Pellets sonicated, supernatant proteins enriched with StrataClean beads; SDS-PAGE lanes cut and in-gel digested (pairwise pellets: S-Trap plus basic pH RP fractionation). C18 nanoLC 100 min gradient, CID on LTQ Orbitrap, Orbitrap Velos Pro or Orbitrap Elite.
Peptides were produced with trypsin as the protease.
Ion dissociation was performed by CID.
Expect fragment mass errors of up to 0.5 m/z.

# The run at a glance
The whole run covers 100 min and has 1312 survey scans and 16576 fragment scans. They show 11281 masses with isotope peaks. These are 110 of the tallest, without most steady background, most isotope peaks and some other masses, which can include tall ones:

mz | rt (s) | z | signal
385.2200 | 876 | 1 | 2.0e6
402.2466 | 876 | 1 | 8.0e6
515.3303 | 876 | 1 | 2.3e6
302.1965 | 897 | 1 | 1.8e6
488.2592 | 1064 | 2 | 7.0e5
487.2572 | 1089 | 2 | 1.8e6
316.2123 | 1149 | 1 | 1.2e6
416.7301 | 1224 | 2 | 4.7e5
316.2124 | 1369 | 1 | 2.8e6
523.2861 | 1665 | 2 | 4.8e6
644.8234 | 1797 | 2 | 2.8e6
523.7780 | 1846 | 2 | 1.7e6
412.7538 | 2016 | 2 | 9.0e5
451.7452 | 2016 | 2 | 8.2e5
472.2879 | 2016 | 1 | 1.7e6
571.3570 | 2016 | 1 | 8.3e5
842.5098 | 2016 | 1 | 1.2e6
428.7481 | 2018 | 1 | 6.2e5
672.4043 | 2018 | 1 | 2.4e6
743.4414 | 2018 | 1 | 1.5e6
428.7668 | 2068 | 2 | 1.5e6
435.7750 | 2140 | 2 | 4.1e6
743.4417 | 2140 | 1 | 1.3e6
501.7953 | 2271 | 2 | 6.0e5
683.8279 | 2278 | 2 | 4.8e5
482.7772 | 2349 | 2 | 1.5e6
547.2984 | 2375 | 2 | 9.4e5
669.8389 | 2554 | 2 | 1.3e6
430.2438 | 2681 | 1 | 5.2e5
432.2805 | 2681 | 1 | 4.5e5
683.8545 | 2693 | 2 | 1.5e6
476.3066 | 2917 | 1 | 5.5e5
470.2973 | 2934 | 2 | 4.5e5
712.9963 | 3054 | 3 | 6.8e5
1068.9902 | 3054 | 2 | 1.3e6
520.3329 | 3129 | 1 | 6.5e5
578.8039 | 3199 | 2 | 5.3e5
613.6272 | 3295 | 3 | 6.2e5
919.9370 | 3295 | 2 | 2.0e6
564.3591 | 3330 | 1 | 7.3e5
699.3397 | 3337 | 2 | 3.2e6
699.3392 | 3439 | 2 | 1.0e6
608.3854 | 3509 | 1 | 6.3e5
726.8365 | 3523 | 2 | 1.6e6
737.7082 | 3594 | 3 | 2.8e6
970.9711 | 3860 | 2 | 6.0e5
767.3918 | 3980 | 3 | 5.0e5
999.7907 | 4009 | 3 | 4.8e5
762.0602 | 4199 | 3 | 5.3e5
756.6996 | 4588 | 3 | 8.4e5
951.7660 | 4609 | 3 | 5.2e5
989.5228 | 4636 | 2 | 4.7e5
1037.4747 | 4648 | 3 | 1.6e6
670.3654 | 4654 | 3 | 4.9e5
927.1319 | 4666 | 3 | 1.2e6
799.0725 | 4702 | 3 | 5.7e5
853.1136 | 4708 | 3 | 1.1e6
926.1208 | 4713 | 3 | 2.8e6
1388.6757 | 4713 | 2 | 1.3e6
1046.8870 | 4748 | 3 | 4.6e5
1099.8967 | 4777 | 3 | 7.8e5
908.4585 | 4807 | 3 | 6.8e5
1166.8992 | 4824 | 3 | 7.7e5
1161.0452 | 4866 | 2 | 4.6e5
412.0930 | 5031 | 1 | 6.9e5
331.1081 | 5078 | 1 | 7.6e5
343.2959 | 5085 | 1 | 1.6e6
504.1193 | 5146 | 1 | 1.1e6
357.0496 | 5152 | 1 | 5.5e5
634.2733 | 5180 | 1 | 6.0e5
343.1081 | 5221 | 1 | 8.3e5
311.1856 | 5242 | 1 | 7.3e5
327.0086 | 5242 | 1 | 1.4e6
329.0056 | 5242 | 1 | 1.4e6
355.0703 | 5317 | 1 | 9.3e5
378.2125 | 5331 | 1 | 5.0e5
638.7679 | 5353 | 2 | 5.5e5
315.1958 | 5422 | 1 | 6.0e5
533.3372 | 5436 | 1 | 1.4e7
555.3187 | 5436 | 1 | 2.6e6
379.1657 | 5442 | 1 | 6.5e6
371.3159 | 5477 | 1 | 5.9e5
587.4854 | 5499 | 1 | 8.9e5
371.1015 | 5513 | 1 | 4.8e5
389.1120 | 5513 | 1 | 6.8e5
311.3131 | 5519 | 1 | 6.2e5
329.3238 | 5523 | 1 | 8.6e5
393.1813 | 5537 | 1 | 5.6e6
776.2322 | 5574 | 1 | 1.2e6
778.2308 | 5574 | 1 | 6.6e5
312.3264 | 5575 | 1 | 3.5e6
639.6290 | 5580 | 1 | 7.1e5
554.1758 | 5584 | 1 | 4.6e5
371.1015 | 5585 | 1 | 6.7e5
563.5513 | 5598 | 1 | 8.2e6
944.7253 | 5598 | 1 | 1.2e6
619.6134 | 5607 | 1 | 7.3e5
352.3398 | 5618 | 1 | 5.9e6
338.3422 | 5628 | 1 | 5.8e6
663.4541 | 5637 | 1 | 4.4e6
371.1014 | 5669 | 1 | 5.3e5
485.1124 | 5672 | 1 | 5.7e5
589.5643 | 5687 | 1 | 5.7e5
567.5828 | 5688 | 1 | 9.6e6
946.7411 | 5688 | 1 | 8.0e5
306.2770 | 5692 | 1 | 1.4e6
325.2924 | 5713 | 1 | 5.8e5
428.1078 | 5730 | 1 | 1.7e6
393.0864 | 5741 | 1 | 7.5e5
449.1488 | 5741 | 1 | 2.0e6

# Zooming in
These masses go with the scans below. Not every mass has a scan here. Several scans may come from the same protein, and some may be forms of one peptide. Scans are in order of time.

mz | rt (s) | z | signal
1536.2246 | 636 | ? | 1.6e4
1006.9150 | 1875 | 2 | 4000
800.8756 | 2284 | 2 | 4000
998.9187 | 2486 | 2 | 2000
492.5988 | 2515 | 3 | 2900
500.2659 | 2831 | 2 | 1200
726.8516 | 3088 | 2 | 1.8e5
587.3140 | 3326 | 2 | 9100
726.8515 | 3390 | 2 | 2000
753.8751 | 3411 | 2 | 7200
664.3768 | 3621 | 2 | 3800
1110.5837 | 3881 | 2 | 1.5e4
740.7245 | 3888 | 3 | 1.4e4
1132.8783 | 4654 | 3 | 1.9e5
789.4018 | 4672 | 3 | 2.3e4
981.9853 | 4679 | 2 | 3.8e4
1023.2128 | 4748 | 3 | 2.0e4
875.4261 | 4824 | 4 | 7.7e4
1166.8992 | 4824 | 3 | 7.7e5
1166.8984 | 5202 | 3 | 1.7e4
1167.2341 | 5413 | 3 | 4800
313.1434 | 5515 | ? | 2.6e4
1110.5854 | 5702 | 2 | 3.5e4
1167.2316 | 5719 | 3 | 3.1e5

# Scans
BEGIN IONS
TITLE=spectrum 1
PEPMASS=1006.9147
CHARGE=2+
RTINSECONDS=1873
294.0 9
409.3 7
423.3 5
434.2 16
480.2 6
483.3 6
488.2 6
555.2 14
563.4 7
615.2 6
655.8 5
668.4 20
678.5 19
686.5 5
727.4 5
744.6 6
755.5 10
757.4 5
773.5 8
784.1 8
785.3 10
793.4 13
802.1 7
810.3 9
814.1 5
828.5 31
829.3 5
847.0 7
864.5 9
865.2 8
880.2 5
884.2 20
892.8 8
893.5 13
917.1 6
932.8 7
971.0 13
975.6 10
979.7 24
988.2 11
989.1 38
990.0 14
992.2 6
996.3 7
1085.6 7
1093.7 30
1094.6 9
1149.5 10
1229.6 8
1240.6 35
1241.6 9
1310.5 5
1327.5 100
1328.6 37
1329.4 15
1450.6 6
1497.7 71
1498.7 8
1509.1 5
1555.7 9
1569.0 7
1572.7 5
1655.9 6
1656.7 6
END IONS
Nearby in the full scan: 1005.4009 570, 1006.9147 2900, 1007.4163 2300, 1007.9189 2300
Annotation: 434.2 [y4+]; 555.2 [b6-H2O+]; 563.4 [y5+]; 668.4 [b7-H2O+]; 678.5 [y6+]; 686.5 [b7+]; 755.5 [b8-H2O+]; 773.5 [b8+]; 785.3 [y15++]; 793.4 [y7+]; 828.5 [y16++]; 864.5 [y8+]; 884.2 [y17-H2O++]; 979.7 [y9+]; 1093.7 [y10+]; 1094.6 [y10+ iso1]; 1149.5 [b11+]; 1240.6 [y11+]; 1241.6 [y11+ iso1]; 1310.5 [y12-NH3+]; 1327.5 [y12+]; 1328.6 [y12+ iso1]; 1450.6 [b14+]; 1497.7 [y14+]; 1498.7 [y14+ iso1]; 1655.9 [y16+]
Ranked matches:
  EVESAGLSM[Oxidation]NDADDEASEK [99%]

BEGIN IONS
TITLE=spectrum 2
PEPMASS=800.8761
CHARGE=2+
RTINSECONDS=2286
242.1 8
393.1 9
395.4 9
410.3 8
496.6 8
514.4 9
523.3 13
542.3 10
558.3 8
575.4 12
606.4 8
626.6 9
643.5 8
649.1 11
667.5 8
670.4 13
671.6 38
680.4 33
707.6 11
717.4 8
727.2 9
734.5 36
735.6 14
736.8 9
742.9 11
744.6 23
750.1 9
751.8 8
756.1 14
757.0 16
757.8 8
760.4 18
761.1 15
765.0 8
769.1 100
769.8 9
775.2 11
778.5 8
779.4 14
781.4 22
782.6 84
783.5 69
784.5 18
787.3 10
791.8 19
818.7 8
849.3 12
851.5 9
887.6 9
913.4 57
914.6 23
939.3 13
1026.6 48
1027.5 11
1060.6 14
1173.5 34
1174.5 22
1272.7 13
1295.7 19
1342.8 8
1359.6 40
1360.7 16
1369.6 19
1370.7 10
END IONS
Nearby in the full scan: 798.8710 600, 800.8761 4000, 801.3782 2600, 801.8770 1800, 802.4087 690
Annotation: 242.1 [b2+]; 410.3 [b4-H2O+]; 523.3 [y4+]; 558.3 [b5-NH3+]; 575.4 [b5+]; 670.4 [b6-H2O+ or y5+]; 680.4 [y11++]; 744.6 [y12++]; 781.4 [y6-NH3+]; 791.8 [p-H2O++]; 913.4 [y7+]; 914.6 [y7+ iso1]; 1026.6 [y8+]; 1027.5 [y8+ iso1]; 1173.5 [y9+]; 1174.5 [y9+ iso1]; 1272.7 [y10+]; 1359.6 [y11+]; 1360.7 [y11+ iso1]; 1369.6 [b11+]; 1370.7 [b11+ iso1]
Ranked matches:
  IQSVM[Oxidation]IDQM[Oxidation]QYGR [99%]

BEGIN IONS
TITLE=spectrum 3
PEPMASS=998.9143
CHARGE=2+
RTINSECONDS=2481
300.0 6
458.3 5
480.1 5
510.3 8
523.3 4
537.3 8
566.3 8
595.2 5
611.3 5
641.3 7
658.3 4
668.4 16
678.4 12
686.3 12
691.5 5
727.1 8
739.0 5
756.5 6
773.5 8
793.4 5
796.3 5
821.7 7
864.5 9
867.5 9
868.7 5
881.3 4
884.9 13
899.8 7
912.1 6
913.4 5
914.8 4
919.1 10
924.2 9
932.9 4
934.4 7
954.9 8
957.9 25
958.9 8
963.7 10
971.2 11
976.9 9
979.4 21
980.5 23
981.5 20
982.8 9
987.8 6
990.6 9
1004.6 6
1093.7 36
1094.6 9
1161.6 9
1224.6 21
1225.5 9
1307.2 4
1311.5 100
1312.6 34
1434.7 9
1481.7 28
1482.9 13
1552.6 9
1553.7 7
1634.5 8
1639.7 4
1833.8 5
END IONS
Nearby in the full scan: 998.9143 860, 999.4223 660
Relative to scan 1, this peptide measures about 16.00 Da lighter. Shared peaks include scan 1's b7+, b8+, y6+, y7+, y8+, y9+ and y10+. Shifted by that mass: scan 1's b14+ to 1434.7, y11+ to 1224.6, y12+ to 1311.5, y14+ to 1481.7, y16+ to 1639.7.
Annotation: 658.3 [a7+]; 668.4 [b7-H2O+]; 678.4 [y6+]; 686.3 [b7+]; 773.5 [b8+]; 793.4 [y7+]; 864.5 [y8+]; 884.9 [y17++]; 934.4 [y18++]; 979.4 [y9+]; 1093.7 [y10+]; 1094.6 [y10+ iso1]; 1224.6 [y11+]; 1225.5 [y11+ iso1]; 1311.5 [y12+]; 1312.6 [y12+ iso1]; 1434.7 [b14+]; 1481.7 [y14+]; 1482.9 [y14+ iso1]; 1552.6 [y15+]; 1553.7 [y15+ iso1]; 1634.5 [b16+]; 1639.7 [y16+]; 1833.8 [b18-NH3+]
Ranked matches:
  EVESAGLSMNDADDEASEK [99%]

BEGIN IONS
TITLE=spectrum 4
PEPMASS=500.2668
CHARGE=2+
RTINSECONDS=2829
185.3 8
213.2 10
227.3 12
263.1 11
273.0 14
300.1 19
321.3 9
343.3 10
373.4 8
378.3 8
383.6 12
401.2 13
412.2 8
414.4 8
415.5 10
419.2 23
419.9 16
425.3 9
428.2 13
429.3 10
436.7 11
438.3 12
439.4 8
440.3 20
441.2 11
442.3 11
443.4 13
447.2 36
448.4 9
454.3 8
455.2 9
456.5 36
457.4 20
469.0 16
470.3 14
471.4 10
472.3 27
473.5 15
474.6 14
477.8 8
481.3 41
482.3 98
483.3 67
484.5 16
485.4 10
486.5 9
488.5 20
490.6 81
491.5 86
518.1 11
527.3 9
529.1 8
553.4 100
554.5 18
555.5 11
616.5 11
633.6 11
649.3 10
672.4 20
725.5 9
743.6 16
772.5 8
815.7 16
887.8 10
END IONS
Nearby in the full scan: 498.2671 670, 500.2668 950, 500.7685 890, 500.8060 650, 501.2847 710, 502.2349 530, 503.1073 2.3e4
Annotation: 185.3 [b2+]; 300.1 [b3+]; 343.3 [y3+]; 447.2 [b4+]; 448.4 [b4+ iso1]; 456.5 [y4+]; 491.5 [p-H2O++]; 553.4 [y5+]; 554.5 [y5+ iso1]; 815.7 [y7+]
Ranked matches:
  SPDFPLPAR [65%]

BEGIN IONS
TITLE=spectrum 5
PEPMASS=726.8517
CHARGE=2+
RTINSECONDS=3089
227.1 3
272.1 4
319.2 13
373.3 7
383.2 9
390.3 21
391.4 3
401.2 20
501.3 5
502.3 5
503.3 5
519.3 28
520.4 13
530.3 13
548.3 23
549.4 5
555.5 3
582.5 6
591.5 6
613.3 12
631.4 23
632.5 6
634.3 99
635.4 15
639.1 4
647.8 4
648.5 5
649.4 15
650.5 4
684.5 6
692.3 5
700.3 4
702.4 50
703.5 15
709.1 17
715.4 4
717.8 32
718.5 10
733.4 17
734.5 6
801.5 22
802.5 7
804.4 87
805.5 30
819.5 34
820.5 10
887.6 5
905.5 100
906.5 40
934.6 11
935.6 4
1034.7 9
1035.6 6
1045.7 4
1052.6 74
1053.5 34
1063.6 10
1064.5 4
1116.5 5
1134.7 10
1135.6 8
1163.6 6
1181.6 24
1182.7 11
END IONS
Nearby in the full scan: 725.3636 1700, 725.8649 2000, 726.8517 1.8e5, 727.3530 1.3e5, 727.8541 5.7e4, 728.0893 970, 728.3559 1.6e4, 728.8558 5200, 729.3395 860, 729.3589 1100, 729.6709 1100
Annotation: 272.1 [b3+]; 319.2 [y3+]; 383.2 [b4-H2O+]; 390.3 [y4+]; 391.4 [y4+ iso1]; 401.2 [b4+]; 501.3 [y5-H2O+]; 502.3 [y5-NH3+]; 519.3 [y5+]; 530.3 [b5-H2O+]; 548.3 [b5+]; 549.4 [b5+ iso1]; 591.5 [y11++]; 631.4 [b6-H2O+]; 632.5 [b6-H2O+ iso1]; 634.3 [y6+]; 635.4 [y6+ iso1]; 647.8 [y12++]; 649.4 [b6+]; 650.5 [b6+ iso1]; 702.4 [b7-H2O+]; 703.5 [b7-H2O+ iso1]; 715.4 [y7-H2O+]; 717.8 [p-H2O++]; 733.4 [y7+]; 734.5 [y7+ iso1]; 801.5 [b8-H2O+]; 802.5 [b8-H2O+ iso1]; 804.4 [y8+]; 805.5 [y8+ iso1]; 819.5 [b8+]; 820.5 [b8+ iso1]; 887.6 [y9-H2O+]; 905.5 [y9+]; 906.5 [y9+ iso1]; 934.6 [b9+]; 935.6 [b9+ iso1]; 1045.7 [b10-H2O+]; 1052.6 [y10+]; 1053.5 [y10+ iso1]; 1063.6 [b10+]; 1064.5 [b10+ iso1]; 1116.5 [b11-H2O+]; 1134.7 [b11+]; 1135.6 [b11+ iso1]; 1181.6 [y11+]; 1182.7 [y11+ iso1]
Ranked matches:
  TGLEFTAVDEAGSR [99%]

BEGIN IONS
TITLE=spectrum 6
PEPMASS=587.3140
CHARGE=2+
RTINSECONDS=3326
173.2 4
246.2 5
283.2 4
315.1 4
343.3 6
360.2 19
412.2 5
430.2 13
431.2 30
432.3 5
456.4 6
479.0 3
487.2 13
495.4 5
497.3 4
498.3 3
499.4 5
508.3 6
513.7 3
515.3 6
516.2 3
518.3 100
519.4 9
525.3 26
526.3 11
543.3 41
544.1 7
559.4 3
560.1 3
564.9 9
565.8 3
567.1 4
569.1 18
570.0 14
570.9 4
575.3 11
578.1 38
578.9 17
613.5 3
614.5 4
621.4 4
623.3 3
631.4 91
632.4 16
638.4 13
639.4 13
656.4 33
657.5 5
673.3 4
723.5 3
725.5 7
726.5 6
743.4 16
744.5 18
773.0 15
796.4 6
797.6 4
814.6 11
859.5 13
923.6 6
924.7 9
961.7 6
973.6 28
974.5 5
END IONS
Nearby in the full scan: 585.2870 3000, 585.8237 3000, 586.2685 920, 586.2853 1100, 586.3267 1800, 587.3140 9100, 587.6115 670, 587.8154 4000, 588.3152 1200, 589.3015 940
Annotation: 173.2 [a2+]; 246.2 [y2+]; 315.1 [b3+]; 343.3 [y3-NH3+]; 360.2 [y3+]; 412.2 [b4-H2O+]; 430.2 [b4+]; 431.2 [y4+]; 432.3 [y4+ iso1]; 487.2 [y9++]; 515.3 [a5+]; 518.3 [y5+]; 519.4 [y5+ iso1]; 525.3 [b5-H2O+]; 543.3 [b5+]; 544.1 [b5+ iso1]; 578.1 [p-H2O++]; 631.4 [y6+]; 632.4 [y6+ iso1]; 638.4 [b6-H2O+]; 656.4 [b6+]; 657.5 [b6+ iso1]; 725.5 [b7-H2O+]; 743.4 [b7+]; 744.5 [y7+]; 796.4 [b8-H2O+]; 797.6 [b8-H2O+ iso1]; 814.6 [b8+]; 859.5 [y8+]; 973.6 [y9+]; 974.5 [y9+ iso1]
Ranked matches:
  SLNDLLSANAR [99%]

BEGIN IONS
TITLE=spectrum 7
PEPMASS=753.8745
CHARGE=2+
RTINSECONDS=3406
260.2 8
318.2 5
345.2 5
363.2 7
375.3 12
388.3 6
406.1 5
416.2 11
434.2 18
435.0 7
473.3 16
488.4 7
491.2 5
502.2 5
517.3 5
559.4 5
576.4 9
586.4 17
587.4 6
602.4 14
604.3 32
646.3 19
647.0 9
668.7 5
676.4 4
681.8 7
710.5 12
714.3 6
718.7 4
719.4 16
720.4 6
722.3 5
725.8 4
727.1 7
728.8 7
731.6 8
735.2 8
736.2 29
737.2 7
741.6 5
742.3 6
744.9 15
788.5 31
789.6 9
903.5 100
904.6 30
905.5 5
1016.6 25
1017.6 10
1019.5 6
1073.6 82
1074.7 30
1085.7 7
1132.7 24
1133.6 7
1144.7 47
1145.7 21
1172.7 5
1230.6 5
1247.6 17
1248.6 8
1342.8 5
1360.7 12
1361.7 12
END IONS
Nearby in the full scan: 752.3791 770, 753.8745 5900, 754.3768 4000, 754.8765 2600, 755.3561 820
Annotation: 260.2 [y2+]; 345.2 [b4-H2O+]; 363.2 [b4+]; 375.3 [y3+]; 416.2 [b5-H2O+]; 434.2 [b5+]; 435.0 [b5+ iso1]; 473.3 [b6-H2O+]; 488.4 [y4+]; 491.2 [b6+]; 576.4 [a7+]; 586.4 [b7-H2O+]; 602.4 [y5+]; 604.3 [b7+]; 646.3 [y12++]; 681.8 [y13++]; 710.5 [y14++]; 719.4 [b8+]; 720.4 [b8+ iso1]; 731.6 [y6+]; 744.9 [p-H2O++]; 788.5 [y7+]; 789.6 [y7+ iso1]; 903.5 [y8+]; 904.6 [y8+ iso1]; 1016.6 [y9+]; 1017.6 [y9+ iso1]; 1019.5 [b11+]; 1073.6 [y10+]; 1074.7 [y10+ iso1]; 1132.7 [b12+]; 1133.6 [b12+ iso1]; 1144.7 [y11+]; 1145.7 [y11+ iso1]; 1230.6 [b13-NH3+]; 1247.6 [b13+]; 1248.6 [b13+ iso1]; 1342.8 [b14-H2O+]; 1360.7 [b14+]; 1361.7 [b14+ iso1]
Ranked matches:
  SGAFAGIDGENIDIK [99%]

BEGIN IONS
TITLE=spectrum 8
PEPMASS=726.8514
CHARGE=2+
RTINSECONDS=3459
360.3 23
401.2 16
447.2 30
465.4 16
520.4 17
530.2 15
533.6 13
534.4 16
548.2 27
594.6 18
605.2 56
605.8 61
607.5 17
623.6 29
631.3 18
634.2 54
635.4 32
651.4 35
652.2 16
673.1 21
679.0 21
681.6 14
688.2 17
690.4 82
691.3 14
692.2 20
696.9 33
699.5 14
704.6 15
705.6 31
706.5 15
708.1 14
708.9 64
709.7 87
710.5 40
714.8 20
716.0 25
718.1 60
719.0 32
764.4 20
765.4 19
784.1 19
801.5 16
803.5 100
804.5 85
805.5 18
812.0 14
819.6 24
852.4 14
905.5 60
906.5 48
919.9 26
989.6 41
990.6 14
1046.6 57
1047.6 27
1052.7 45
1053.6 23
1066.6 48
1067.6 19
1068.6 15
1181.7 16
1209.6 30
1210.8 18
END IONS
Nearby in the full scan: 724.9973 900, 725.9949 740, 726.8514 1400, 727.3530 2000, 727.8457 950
The same precursor as scan 5, but 6 min later. The peaks in common include scan 5's b4+, b5+, b8+, y6+, y8+, y9+, y10+ and y11+.
Annotation: 401.2 [b4+]; 520.4 [a5+]; 530.2 [b5-H2O+]; 548.2 [b5+]; 631.3 [b6-H2O+]; 634.2 [y6+]; 718.1 [p-H2O++]; 801.5 [b8-H2O+]; 804.5 [y8+]; 805.5 [y8+ iso1]; 819.6 [b8+]; 905.5 [y9+]; 1052.7 [y10+]; 1053.6 [y10+ iso1]; 1181.7 [y11+]
Ranked matches:
  TGLEFTAVDEAGSR [90%]

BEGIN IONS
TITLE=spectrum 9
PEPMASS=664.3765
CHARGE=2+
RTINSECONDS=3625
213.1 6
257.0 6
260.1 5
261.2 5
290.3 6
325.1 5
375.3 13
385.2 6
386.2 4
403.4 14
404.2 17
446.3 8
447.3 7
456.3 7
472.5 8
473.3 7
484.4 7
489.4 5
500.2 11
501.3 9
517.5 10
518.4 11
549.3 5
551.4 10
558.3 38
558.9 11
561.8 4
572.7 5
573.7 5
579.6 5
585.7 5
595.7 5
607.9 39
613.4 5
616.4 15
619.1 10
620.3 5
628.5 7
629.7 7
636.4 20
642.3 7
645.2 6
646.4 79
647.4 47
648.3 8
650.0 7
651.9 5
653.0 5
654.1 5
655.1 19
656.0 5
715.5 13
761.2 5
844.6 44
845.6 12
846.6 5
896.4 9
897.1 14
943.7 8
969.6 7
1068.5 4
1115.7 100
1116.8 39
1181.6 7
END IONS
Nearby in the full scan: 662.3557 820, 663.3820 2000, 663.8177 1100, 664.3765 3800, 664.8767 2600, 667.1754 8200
Annotation: 213.1 [b2+]; 260.1 [y2+]; 385.2 [b4+]; 456.3 [a5+]; 501.3 [y4+]; 558.3 [y10++]; 607.9 [y11++]; 613.4 [b6+]; 616.4 [y5+]; 715.5 [y6+]; 844.6 [y7+]; 845.6 [y7+ iso1]; 943.7 [y8+]; 1068.5 [b10+]; 1115.7 [y10+]; 1116.8 [y10+ iso1]; 1181.6 [b11+]
Ranked matches:
  IVN[Deamidated]GVEVDQILK [98%]

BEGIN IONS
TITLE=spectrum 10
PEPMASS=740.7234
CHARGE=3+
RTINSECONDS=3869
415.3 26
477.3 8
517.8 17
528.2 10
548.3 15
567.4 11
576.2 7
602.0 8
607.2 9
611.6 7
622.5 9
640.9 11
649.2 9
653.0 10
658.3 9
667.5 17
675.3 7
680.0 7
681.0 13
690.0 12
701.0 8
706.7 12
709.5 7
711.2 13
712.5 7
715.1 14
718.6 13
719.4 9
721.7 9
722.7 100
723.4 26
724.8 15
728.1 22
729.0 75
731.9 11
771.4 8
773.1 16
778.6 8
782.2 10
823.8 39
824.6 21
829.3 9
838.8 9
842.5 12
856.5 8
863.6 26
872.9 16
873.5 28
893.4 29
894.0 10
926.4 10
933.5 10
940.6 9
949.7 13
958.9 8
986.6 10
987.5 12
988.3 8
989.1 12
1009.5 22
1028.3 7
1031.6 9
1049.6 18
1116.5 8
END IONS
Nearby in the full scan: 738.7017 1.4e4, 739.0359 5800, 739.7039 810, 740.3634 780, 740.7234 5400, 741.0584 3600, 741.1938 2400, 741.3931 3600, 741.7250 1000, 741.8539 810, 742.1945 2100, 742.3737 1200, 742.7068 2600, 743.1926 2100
Annotation: 477.3 [y5+]; 548.3 [y6+]; 649.2 [y7+]; 658.3 [b7+]; 690.0 [y14++]; 778.6 [y8+]; 782.2 [y16++]; 838.8 [y17++]; 842.5 [b9+]; 893.4 [y9+]; 1049.6 [y11+]
Ranked matches:
  ALTTSAIAIDTIGVDETATATGK [99%]

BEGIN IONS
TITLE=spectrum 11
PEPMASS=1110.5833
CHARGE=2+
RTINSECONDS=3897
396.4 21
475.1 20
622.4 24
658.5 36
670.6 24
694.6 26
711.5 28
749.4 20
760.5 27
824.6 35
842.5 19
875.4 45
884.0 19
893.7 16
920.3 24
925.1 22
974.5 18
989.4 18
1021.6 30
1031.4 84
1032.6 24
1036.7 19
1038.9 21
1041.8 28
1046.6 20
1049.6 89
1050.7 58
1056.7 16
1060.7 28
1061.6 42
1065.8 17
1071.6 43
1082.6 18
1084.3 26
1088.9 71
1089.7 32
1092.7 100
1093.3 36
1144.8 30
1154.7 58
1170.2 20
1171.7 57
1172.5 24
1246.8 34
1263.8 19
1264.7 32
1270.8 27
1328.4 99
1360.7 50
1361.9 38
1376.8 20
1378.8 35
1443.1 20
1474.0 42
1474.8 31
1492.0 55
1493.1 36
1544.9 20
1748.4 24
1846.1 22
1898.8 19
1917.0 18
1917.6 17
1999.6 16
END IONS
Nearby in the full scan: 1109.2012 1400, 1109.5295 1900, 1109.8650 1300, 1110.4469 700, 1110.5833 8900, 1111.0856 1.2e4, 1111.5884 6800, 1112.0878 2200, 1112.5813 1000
The same neutral mass as scan 10, in a different charge state and at about the same time. Recurring here: that scan's b7+, b9+, y9+ and y11+.
Annotation: 658.5 [b7+]; 711.5 [b8-H2O+]; 760.5 [y8-H2O+]; 824.6 [b9-H2O+]; 842.5 [b9+]; 893.7 [y9+]; 974.5 [y10-H2O+]; 1049.6 [y11+]; 1050.7 [y11+ iso1]; 1171.7 [b12+]; 1172.5 [b12+ iso1]; 1263.8 [y13+]; 1378.8 [y14+]; 1492.0 [y15+]; 1493.1 [y15+ iso1]; 1544.9 [y16-H2O+]
Ranked matches:
  ALTTSAIAIDTIGVDETATATGK [90%]

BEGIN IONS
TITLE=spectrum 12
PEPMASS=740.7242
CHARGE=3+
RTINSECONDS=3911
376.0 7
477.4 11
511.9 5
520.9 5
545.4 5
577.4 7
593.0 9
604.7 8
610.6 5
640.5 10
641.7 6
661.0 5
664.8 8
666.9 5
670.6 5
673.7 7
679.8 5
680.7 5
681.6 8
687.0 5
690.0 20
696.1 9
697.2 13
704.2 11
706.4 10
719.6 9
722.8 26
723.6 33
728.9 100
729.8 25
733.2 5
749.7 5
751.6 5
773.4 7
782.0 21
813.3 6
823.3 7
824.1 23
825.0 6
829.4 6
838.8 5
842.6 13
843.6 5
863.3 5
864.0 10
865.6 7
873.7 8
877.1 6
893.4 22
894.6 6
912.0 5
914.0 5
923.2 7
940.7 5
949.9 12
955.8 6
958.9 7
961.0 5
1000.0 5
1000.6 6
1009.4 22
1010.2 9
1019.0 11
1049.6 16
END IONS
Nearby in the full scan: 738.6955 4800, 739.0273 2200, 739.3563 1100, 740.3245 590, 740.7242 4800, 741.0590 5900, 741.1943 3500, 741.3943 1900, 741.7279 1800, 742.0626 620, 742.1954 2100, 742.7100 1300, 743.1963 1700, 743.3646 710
The same neutral mass as scan 11, in a different charge state and at about the same time. Recurring here: scan 11's b9+, y9+ and y11+.
Annotation: 477.4 [y5+]; 545.4 [b6+]; 640.5 [b7-H2O+]; 641.7 [b7-H2O+ iso1]; 664.8 [b14++]; 690.0 [y14++]; 782.0 [y16++]; 838.8 [y17++]; 842.6 [b9+]; 843.6 [b9+ iso1]; 893.4 [y9+]; 894.6 [y9+ iso1]; 949.9 [b20-H2O++]; 1009.4 [b21++]; 1019.0 [y21++]; 1049.6 [y11+]
Ranked matches:
  ALTTSAIAIDTIGVDETATATGK [90%]

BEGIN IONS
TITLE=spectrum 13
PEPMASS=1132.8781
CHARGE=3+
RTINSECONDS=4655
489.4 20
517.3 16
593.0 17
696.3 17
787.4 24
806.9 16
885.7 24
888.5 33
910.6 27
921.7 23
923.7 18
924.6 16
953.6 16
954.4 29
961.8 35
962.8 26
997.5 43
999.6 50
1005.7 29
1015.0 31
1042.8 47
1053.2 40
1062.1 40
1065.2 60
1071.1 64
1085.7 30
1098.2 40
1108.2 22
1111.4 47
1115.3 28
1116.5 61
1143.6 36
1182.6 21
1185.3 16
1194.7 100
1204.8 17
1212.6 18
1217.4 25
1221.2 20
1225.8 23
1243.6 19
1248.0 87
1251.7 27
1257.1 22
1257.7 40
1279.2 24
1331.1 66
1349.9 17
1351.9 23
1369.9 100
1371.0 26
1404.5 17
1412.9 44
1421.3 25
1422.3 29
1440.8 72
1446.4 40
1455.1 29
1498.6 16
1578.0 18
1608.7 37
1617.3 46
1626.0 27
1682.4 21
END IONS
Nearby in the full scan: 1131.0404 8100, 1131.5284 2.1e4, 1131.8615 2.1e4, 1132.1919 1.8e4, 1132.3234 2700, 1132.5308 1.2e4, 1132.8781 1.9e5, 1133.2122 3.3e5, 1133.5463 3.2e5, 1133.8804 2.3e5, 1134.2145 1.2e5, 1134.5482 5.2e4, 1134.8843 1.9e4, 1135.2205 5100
Annotation: 489.4 [y4+]; 806.9 [b16++ or y15++]; 885.7 [b8+]; 953.6 [y8+]; 1005.7 [y20-H2O++]; 1071.1 [y21++]; 1108.2 [b22++]; 1111.4 [y10+]; 1143.6 [b23++]; 1182.6 [y11+]; 1185.3 [b24-H2O++]; 1221.2 [y24++]; 1251.7 [y12-H2O+]; 1369.9 [b13+]; 1371.0 [b13+ iso1]; 1404.5 [b28++]; 1421.3 [y28++]; 1440.8 [b14+]; 1455.1 [b29++]; 1626.0 [b32++]
Ranked matches:
  GWQAIESLANDAIAGNSSTQLSATGSEFTNDIK [90%]

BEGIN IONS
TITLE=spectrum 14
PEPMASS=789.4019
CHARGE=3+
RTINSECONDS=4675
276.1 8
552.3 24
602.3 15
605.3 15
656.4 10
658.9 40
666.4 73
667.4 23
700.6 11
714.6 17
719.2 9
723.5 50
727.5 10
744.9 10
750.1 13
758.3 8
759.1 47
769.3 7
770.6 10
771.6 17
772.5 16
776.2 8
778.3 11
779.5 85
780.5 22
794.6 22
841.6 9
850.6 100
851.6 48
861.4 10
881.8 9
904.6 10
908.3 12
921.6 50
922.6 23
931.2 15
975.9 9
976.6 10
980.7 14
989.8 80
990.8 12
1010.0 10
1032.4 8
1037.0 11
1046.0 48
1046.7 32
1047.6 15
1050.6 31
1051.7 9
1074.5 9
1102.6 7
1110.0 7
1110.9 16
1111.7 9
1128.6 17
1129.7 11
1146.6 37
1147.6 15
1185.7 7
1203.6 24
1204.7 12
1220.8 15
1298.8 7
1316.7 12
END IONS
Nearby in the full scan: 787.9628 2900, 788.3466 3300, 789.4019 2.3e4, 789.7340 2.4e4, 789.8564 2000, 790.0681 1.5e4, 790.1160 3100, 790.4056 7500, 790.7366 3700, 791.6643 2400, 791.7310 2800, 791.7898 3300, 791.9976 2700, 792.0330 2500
Annotation: 276.1 [y2+]; 552.3 [y4+]; 602.3 [b13++]; 605.3 [b6+]; 658.9 [b14++]; 666.4 [y5+]; 667.4 [y5+ iso1]; 714.6 [b15-H2O++]; 723.5 [b15++]; 750.1 [b16-H2O++]; 759.1 [b16++]; 779.5 [y6+]; 780.5 [y6+ iso1]; 794.6 [b17++]; 850.6 [y7+]; 851.6 [y7+ iso1]; 861.4 [b9+]; 881.8 [y17++]; 908.3 [b19++]; 921.6 [y8+]; 922.6 [y8+ iso1]; 931.2 [y18++]; 976.6 [b10+]; 980.7 [b20-H2O++]; 989.8 [b20++]; 1010.0 [y20++]; 1046.0 [b21++ or y21++]; 1050.6 [y9+]; 1051.7 [y9+ iso1]; 1110.0 [y22++]; 1110.9 [b22++]; 1128.6 [b12-H2O+]; 1129.7 [b12-H2O+ iso1]; 1146.6 [b12+]; 1147.6 [b12+ iso1]; 1185.7 [b13-H2O+]; 1203.6 [b13+]; 1204.7 [b13+ iso1]; 1220.8 [y11+]; 1298.8 [b14-H2O+]; 1316.7 [b14+]
Ranked matches:
  FEAGTVNAADAVGLEAAINYIEK [99%]

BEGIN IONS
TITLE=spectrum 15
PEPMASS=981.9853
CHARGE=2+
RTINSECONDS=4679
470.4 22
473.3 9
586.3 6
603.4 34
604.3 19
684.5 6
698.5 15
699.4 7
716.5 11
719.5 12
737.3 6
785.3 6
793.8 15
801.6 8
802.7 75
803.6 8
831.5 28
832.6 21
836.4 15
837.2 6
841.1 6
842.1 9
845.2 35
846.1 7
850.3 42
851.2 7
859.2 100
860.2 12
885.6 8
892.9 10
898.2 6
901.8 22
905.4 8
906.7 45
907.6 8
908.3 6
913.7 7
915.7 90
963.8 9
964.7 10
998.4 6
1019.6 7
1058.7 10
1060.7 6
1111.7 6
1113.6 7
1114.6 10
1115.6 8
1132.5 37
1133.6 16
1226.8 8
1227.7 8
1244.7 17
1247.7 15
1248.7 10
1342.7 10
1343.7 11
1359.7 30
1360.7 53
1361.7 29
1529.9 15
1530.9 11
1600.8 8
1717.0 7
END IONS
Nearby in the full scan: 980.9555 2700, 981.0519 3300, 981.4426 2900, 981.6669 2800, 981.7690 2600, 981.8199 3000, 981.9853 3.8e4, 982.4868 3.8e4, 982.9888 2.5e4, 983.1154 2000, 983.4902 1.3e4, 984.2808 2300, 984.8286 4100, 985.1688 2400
Against scan 7, the neutral mass is about 456.22 Da heavier. Recurring here: scan 7's b7+, b8+, b11+, b12+, b13+ and b14+. Shifted by that mass: that scan's y2+ to 716.5 (y6+ here), y3+ to 831.5 (y7+ here), y5+ to 1058.7 (y9+ here), y7+ to 1244.7 (y11+ here), y8+ to 1359.7 (y12+ here).
Annotation: 473.3 [b6-H2O+]; 603.4 [y5+]; 604.3 [b7+]; 698.5 [y6-H2O+]; 716.5 [y6+]; 719.5 [b8+]; 802.7 [b16++]; 831.5 [y7+]; 859.2 [b17++]; 905.4 [b10+]; 915.7 [b18++]; 1019.6 [b11+]; 1058.7 [y9+]; 1114.6 [b12-H2O+]; 1132.5 [b12+]; 1133.6 [b12+ iso1]; 1244.7 [y11+]; 1247.7 [b13+]; 1248.7 [b13+ iso1]; 1342.7 [b14-H2O+ or y12-NH3+]; 1343.7 [b14-NH3+]; 1359.7 [y12+]; 1360.7 [b14+]; 1361.7 [b14+ iso1]; 1529.9 [y14+]; 1530.9 [y14+ iso1]; 1600.8 [y15+]; 1717.0 [b17+]
Ranked matches:
  SGAFAGIDGENIDIKDLID [99%]

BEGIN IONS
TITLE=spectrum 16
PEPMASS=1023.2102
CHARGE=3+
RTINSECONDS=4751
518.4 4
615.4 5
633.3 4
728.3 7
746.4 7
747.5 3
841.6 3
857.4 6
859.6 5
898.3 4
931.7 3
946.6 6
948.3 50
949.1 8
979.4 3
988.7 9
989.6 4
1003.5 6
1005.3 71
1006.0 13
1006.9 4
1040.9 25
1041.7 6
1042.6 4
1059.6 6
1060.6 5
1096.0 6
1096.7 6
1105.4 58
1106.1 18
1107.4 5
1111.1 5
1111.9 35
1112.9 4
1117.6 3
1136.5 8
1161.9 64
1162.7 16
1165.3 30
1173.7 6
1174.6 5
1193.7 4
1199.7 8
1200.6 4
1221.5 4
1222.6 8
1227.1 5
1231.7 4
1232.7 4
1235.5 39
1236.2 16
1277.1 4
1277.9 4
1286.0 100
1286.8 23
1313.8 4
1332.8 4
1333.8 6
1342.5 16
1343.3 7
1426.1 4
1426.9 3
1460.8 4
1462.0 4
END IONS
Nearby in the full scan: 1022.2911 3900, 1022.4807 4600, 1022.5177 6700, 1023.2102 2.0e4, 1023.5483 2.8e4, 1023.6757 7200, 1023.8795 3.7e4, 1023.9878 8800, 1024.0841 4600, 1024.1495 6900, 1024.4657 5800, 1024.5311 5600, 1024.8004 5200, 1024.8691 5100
Annotation: 746.4 [b7+]; 747.5 [b7+ iso1]; 841.6 [b8-H2O+]; 859.6 [b8+]; 948.3 [y18++]; 988.7 [b9+]; 989.6 [b9+ iso1]; 1005.3 [y19++]; 1040.9 [y20++]; 1059.6 [b10+]; 1060.6 [b10+ iso1]; 1105.4 [y21++]; 1161.9 [y22++]; 1173.7 [b11+]; 1174.6 [b11+ iso1]; 1199.7 [y11+]; 1200.6 [y11+ iso1]; 1235.5 [y23++]; 1286.0 [y24++]; 1342.5 [y25++]
Ranked matches:
  IEAAITFLEANPEGSVLITSLDHVSEALK [90%]

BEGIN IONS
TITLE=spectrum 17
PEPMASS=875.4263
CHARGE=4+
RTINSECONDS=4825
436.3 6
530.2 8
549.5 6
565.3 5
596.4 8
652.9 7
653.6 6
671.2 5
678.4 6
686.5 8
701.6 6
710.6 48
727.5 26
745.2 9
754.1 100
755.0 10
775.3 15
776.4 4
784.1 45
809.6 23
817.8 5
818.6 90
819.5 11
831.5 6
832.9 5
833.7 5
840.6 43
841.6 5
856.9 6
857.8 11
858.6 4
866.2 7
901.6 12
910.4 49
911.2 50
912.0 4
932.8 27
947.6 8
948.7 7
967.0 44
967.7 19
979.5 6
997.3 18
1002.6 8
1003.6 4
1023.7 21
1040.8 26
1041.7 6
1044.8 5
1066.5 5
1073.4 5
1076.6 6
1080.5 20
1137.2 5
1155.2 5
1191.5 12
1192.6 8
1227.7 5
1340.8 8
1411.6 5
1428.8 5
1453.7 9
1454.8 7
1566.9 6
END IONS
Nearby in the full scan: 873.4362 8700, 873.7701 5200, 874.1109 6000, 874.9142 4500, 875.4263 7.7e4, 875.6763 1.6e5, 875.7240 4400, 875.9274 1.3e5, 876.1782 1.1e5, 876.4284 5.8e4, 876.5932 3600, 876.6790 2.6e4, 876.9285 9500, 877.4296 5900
Annotation: 436.3 [y4+]; 549.5 [y5+]; 565.3 [b5+]; 596.4 [y10++]; 652.9 [y11++]; 678.4 [b6+]; 686.5 [y6+]; 710.6 [y12++]; 727.5 [b13++]; 754.1 [y13++]; 784.1 [b14++]; 818.6 [y14++]; 831.5 [b15-H2O++]; 840.6 [b15++]; 901.6 [y16-H2O++]; 910.4 [y16++]; 932.8 [b17++]; 967.0 [y17++]; 997.3 [b18++]; 1023.7 [y18++]; 1040.8 [b19++]; 1076.6 [y9+]; 1080.5 [b10+]; 1191.5 [y10+]; 1192.6 [y10+ iso1]; 1227.7 [b11+]; 1340.8 [b12+]; 1453.7 [b13+]; 1454.8 [b13+ iso1]; 1566.9 [b14+]
Ranked matches:
  SSEFNLGTEDFILLLALESDIDENFHIDSSK [99%]

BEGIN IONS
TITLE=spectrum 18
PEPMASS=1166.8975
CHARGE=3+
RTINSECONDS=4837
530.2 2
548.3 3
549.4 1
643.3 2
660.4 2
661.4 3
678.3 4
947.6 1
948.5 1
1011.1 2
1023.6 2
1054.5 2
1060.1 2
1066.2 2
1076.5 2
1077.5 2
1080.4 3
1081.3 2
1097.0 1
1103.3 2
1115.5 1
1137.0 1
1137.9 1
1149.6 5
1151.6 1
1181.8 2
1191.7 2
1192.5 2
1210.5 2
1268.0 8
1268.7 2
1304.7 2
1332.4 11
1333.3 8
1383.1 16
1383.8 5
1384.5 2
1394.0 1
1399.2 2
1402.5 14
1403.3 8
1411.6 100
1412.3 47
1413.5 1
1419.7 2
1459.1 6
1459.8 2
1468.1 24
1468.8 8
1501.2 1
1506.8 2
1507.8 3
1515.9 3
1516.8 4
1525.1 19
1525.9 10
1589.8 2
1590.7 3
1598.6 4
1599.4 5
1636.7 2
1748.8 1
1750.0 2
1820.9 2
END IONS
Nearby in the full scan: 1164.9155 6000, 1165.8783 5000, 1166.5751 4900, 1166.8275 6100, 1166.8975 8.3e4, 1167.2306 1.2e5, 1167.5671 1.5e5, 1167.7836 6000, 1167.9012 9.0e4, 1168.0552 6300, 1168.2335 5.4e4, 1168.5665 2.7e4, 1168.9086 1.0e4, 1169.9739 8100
Same neutral mass as scan 17, at another charge and at about the same time. The peaks in common include scan 17's b6+, y10+ and y18++.
Annotation: 548.3 [b5-NH3+]; 661.4 [b6-NH3+]; 678.3 [b6+]; 1023.6 [y18++]; 1191.7 [y10+]; 1192.5 [y10+ iso1]; 1304.7 [y11+]; 1332.4 [y23++]; 1383.1 [y24++]; 1402.5 [y12-NH3+ or y25-H2O++]; 1411.6 [y25++]; 1468.1 [y26++]; 1515.9 [y27-H2O++]; 1525.1 [y27++]; 1598.6 [y28++]
Ranked matches:
  SSEFNLGTEDFILLLALESDIDENFHIDSSK [99%]

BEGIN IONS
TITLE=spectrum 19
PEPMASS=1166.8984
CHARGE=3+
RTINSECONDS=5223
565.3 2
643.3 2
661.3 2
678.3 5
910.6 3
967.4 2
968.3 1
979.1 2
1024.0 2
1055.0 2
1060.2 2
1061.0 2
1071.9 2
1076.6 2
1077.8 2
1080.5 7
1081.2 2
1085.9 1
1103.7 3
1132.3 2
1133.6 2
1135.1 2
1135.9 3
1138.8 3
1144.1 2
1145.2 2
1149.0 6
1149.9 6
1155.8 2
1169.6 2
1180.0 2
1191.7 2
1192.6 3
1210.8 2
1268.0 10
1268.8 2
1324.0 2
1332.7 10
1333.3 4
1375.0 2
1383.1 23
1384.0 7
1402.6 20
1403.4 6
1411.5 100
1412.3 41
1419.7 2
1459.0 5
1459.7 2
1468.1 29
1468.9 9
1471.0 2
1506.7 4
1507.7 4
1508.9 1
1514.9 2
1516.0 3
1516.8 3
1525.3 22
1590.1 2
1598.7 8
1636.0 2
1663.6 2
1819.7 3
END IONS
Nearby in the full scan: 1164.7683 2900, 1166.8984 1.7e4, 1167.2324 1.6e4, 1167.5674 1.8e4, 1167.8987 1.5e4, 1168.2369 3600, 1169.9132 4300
The same precursor as scan 18, but 6 min later. Shared peaks include that scan's b6+, y24++, y25++ and y26++.
Annotation: 661.3 [b6-NH3+]; 678.3 [b6+]; 910.6 [y16++]; 1080.5 [b10+]; 1268.0 [y22++ or b23-H2O++]; 1383.1 [y24++]; 1402.6 [y12-NH3+ or y25-NH3++]; 1411.5 [y25++]; 1419.7 [y12+]; 1468.1 [y26++]; 1506.7 [y13+]; 1507.7 [y13+ iso1]; 1819.7 [y16+]
Ranked matches:
  SSEFNLGTEDFILLLALESDIDENFHIDSSK [99%]

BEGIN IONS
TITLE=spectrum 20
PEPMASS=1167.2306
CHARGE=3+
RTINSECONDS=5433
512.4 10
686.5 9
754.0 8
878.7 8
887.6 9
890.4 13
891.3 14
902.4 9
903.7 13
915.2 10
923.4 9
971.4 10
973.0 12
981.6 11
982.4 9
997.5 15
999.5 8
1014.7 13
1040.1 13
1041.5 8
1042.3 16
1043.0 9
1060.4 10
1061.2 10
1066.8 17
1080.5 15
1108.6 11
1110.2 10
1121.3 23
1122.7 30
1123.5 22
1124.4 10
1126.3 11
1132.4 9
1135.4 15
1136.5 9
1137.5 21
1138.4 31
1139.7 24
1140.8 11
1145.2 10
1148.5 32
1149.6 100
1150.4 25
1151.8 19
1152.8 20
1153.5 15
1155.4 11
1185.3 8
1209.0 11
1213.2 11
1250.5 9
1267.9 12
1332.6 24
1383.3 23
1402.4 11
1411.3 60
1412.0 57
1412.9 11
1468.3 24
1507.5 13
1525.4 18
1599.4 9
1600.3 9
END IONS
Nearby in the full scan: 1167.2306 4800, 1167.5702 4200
Against scan 19, this peptide measures about 1.00 Da heavier. Recurring here: that scan's y24++, y25++ and y26++.
Annotation: 686.5 [y6+]; 1080.5 [b10+ or y19++]; 1137.5 [y20++]; 1138.4 [y30+++]; 1332.6 [y23++]; 1383.3 [y24++]; 1411.3 [y25++]; 1468.3 [y26++]; 1507.5 [y13+]; 1525.4 [y27++]
Ranked matches:
  SSEFNLGTEDFILLLALESDIDEN[Deamidated]FHIDSSK [65%]

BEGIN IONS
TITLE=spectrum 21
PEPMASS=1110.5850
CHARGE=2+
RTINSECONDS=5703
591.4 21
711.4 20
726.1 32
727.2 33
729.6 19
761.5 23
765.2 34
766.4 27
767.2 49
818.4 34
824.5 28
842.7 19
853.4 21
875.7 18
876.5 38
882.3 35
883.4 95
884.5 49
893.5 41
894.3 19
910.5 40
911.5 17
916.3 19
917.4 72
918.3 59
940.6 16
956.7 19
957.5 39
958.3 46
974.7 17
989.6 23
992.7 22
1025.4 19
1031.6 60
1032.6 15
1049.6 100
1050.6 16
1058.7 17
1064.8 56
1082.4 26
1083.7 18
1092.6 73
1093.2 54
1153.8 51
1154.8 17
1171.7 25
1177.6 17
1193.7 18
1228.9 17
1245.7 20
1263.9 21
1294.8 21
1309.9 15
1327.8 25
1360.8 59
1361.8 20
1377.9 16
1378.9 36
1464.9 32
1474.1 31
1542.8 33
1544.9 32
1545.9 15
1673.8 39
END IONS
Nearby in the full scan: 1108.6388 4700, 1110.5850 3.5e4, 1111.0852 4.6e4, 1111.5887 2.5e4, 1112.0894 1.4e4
The same precursor as scan 11, but 30 min later. Recurring here: scan 11's b9+, b12+, y9+, y11+, y13+ and y14+.
Annotation: 711.4 [b8-H2O+]; 729.6 [b8+]; 761.5 [y8-NH3+]; 824.5 [b9-H2O+]; 842.7 [b9+]; 893.5 [y9+]; 957.5 [b10+]; 992.7 [y10+]; 1049.6 [y11+]; 1050.6 [y11+ iso1]; 1058.7 [b11+]; 1171.7 [b12+]; 1228.9 [b13+]; 1245.7 [y13-H2O+]; 1263.9 [y13+]; 1309.9 [b14-H2O+]; 1327.8 [b14+]; 1378.9 [y14+]
Ranked matches:
  ALTTSAIAIDTIGVDETATATGK [90%]

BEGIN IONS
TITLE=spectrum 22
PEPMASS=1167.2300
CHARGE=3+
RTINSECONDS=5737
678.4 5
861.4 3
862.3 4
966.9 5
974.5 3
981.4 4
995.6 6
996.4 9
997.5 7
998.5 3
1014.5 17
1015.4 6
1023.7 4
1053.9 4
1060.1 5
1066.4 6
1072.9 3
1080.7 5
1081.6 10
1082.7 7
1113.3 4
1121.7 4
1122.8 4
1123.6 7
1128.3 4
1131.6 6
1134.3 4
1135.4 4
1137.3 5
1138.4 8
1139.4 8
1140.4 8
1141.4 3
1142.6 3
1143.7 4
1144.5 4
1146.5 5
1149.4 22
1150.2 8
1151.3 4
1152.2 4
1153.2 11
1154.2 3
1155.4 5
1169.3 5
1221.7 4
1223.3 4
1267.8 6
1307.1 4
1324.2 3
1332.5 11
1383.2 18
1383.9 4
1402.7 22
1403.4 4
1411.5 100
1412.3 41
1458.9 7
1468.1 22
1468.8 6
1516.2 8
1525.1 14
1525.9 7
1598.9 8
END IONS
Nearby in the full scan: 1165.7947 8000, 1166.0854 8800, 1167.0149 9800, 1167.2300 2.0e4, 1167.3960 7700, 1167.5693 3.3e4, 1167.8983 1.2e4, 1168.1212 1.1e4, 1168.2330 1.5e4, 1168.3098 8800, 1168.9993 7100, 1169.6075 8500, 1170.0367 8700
Annotation: 678.4 [b6+]; 1332.5 [y23++]; 1383.2 [y24++]; 1402.7 [y12-H2O+ or y25-H2O++]; 1411.5 [y25++]; 1468.1 [y26++]; 1525.1 [y27++]; 1598.9 [y28++]
Ranked matches:
  SSEFNLGTEDFILLLALESDIDEN[Deamidated]FHIDSSK [35%]
  SSEFNLGTEDFILLLALESDIDENFHIDSSK isolated at M+1 [5%]

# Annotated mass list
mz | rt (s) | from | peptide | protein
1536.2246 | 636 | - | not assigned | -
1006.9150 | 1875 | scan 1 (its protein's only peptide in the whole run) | EVESAGLSM[Oxidation]NDADDEASEK | Na+/melibiose symporter (A0A1M5W8T6) (rests on one peptide)
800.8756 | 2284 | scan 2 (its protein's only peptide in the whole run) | IQSVM[Oxidation]IDQM[Oxidation]QYGR | ABC-type sugar transport system, permease component (A0A1M6F7Q1) (rests on one peptide)
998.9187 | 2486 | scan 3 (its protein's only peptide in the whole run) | EVESAGLSMNDADDEASEK | Na+/melibiose symporter (A0A1M5W8T6) (rests on one peptide)
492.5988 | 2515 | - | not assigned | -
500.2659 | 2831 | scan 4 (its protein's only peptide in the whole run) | SPDFPLPAR (uncertain) | ATPase P (A0A1M5YKQ2), if the peptide is right (rests on one peptide)
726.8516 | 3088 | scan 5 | TGLEFTAVDEAGSR | Uncharacterized protein (A0A1M5ZQ16)
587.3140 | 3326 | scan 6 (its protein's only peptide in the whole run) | SLNDLLSANAR | Multiple sugar transport system permease protein (A0A1M5T4J8) (rests on one peptide)
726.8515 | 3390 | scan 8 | TGLEFTAVDEAGSR | Uncharacterized protein (A0A1M5ZQ16)
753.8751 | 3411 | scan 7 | SGAFAGIDGENIDIK | DUF4867 domain-containing protein (A0A1M5ZX52)
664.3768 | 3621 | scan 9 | IVN[Deamidated]GVEVDQILK | DUF4867 domain-containing protein (A0A1M5ZX52)
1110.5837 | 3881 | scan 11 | ALTTSAIAIDTIGVDETATATGK | Uncharacterized protein (A0A1M5ZQ16)
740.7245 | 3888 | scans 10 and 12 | ALTTSAIAIDTIGVDETATATGK | Uncharacterized protein (A0A1M5ZQ16)
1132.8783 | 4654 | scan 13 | GWQAIESLANDAIAGNSSTQLSATGSEFTNDIK | Uncharacterized protein (A0A1M5ZQ16)
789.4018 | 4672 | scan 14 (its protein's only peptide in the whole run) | FEAGTVNAADAVGLEAAINYIEK | Cysteine desulfurase (A0A1M5ZP54) (rests on one peptide)
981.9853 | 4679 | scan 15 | SGAFAGIDGENIDIKDLID | DUF4867 domain-containing protein (A0A1M5ZX52)
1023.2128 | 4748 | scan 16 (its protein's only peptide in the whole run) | IEAAITFLEANPEGSVLITSLDHVSEALK | Carbamate kinase (A0A1M6AHH4) (rests on one peptide)
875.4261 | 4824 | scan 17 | SSEFNLGTEDFILLLALESDIDENFHIDSSK | DUF4867 domain-containing protein (A0A1M5ZX52)
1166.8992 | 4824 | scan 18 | SSEFNLGTEDFILLLALESDIDENFHIDSSK | DUF4867 domain-containing protein (A0A1M5ZX52)
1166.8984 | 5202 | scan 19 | SSEFNLGTEDFILLLALESDIDENFHIDSSK | DUF4867 domain-containing protein (A0A1M5ZX52)
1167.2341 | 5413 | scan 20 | SSEFNLGTEDFILLLALESDIDEN[Deamidated]FHIDSSK (uncertain) | DUF4867 domain-containing protein (A0A1M5ZX52), if the peptide is right
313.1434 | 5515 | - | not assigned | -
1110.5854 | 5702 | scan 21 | ALTTSAIAIDTIGVDETATATGK | Uncharacterized protein (A0A1M5ZQ16)
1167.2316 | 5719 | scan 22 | SSEFNLGTEDFILLLALESDIDEN[Deamidated]FHIDSSK (only a guess) | DUF4867 domain-containing protein (A0A1M5ZX52), if the peptide is right

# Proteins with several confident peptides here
- Scans 5, 8, 10, 11, 12, 13 and 21: 3 peptides of Uncharacterized protein (SAMN02745229_02553, A0A1M5ZQ16, Butyrivibrio fibrisolvens). These scans cover residues 2-24, 36-68 and 84-97 of its 102 residues.
- Scans 7, 9, 15, 17, 18 and 19: 4 peptides of DUF4867 domain-containing protein (SAMN02745229_02788, A0A1M5ZX52, Butyrivibrio fibrisolvens). These scans cover residues 17-28, 89-119 and 196-214 of its 214 residues. Scans 20 and 22 may belong here too.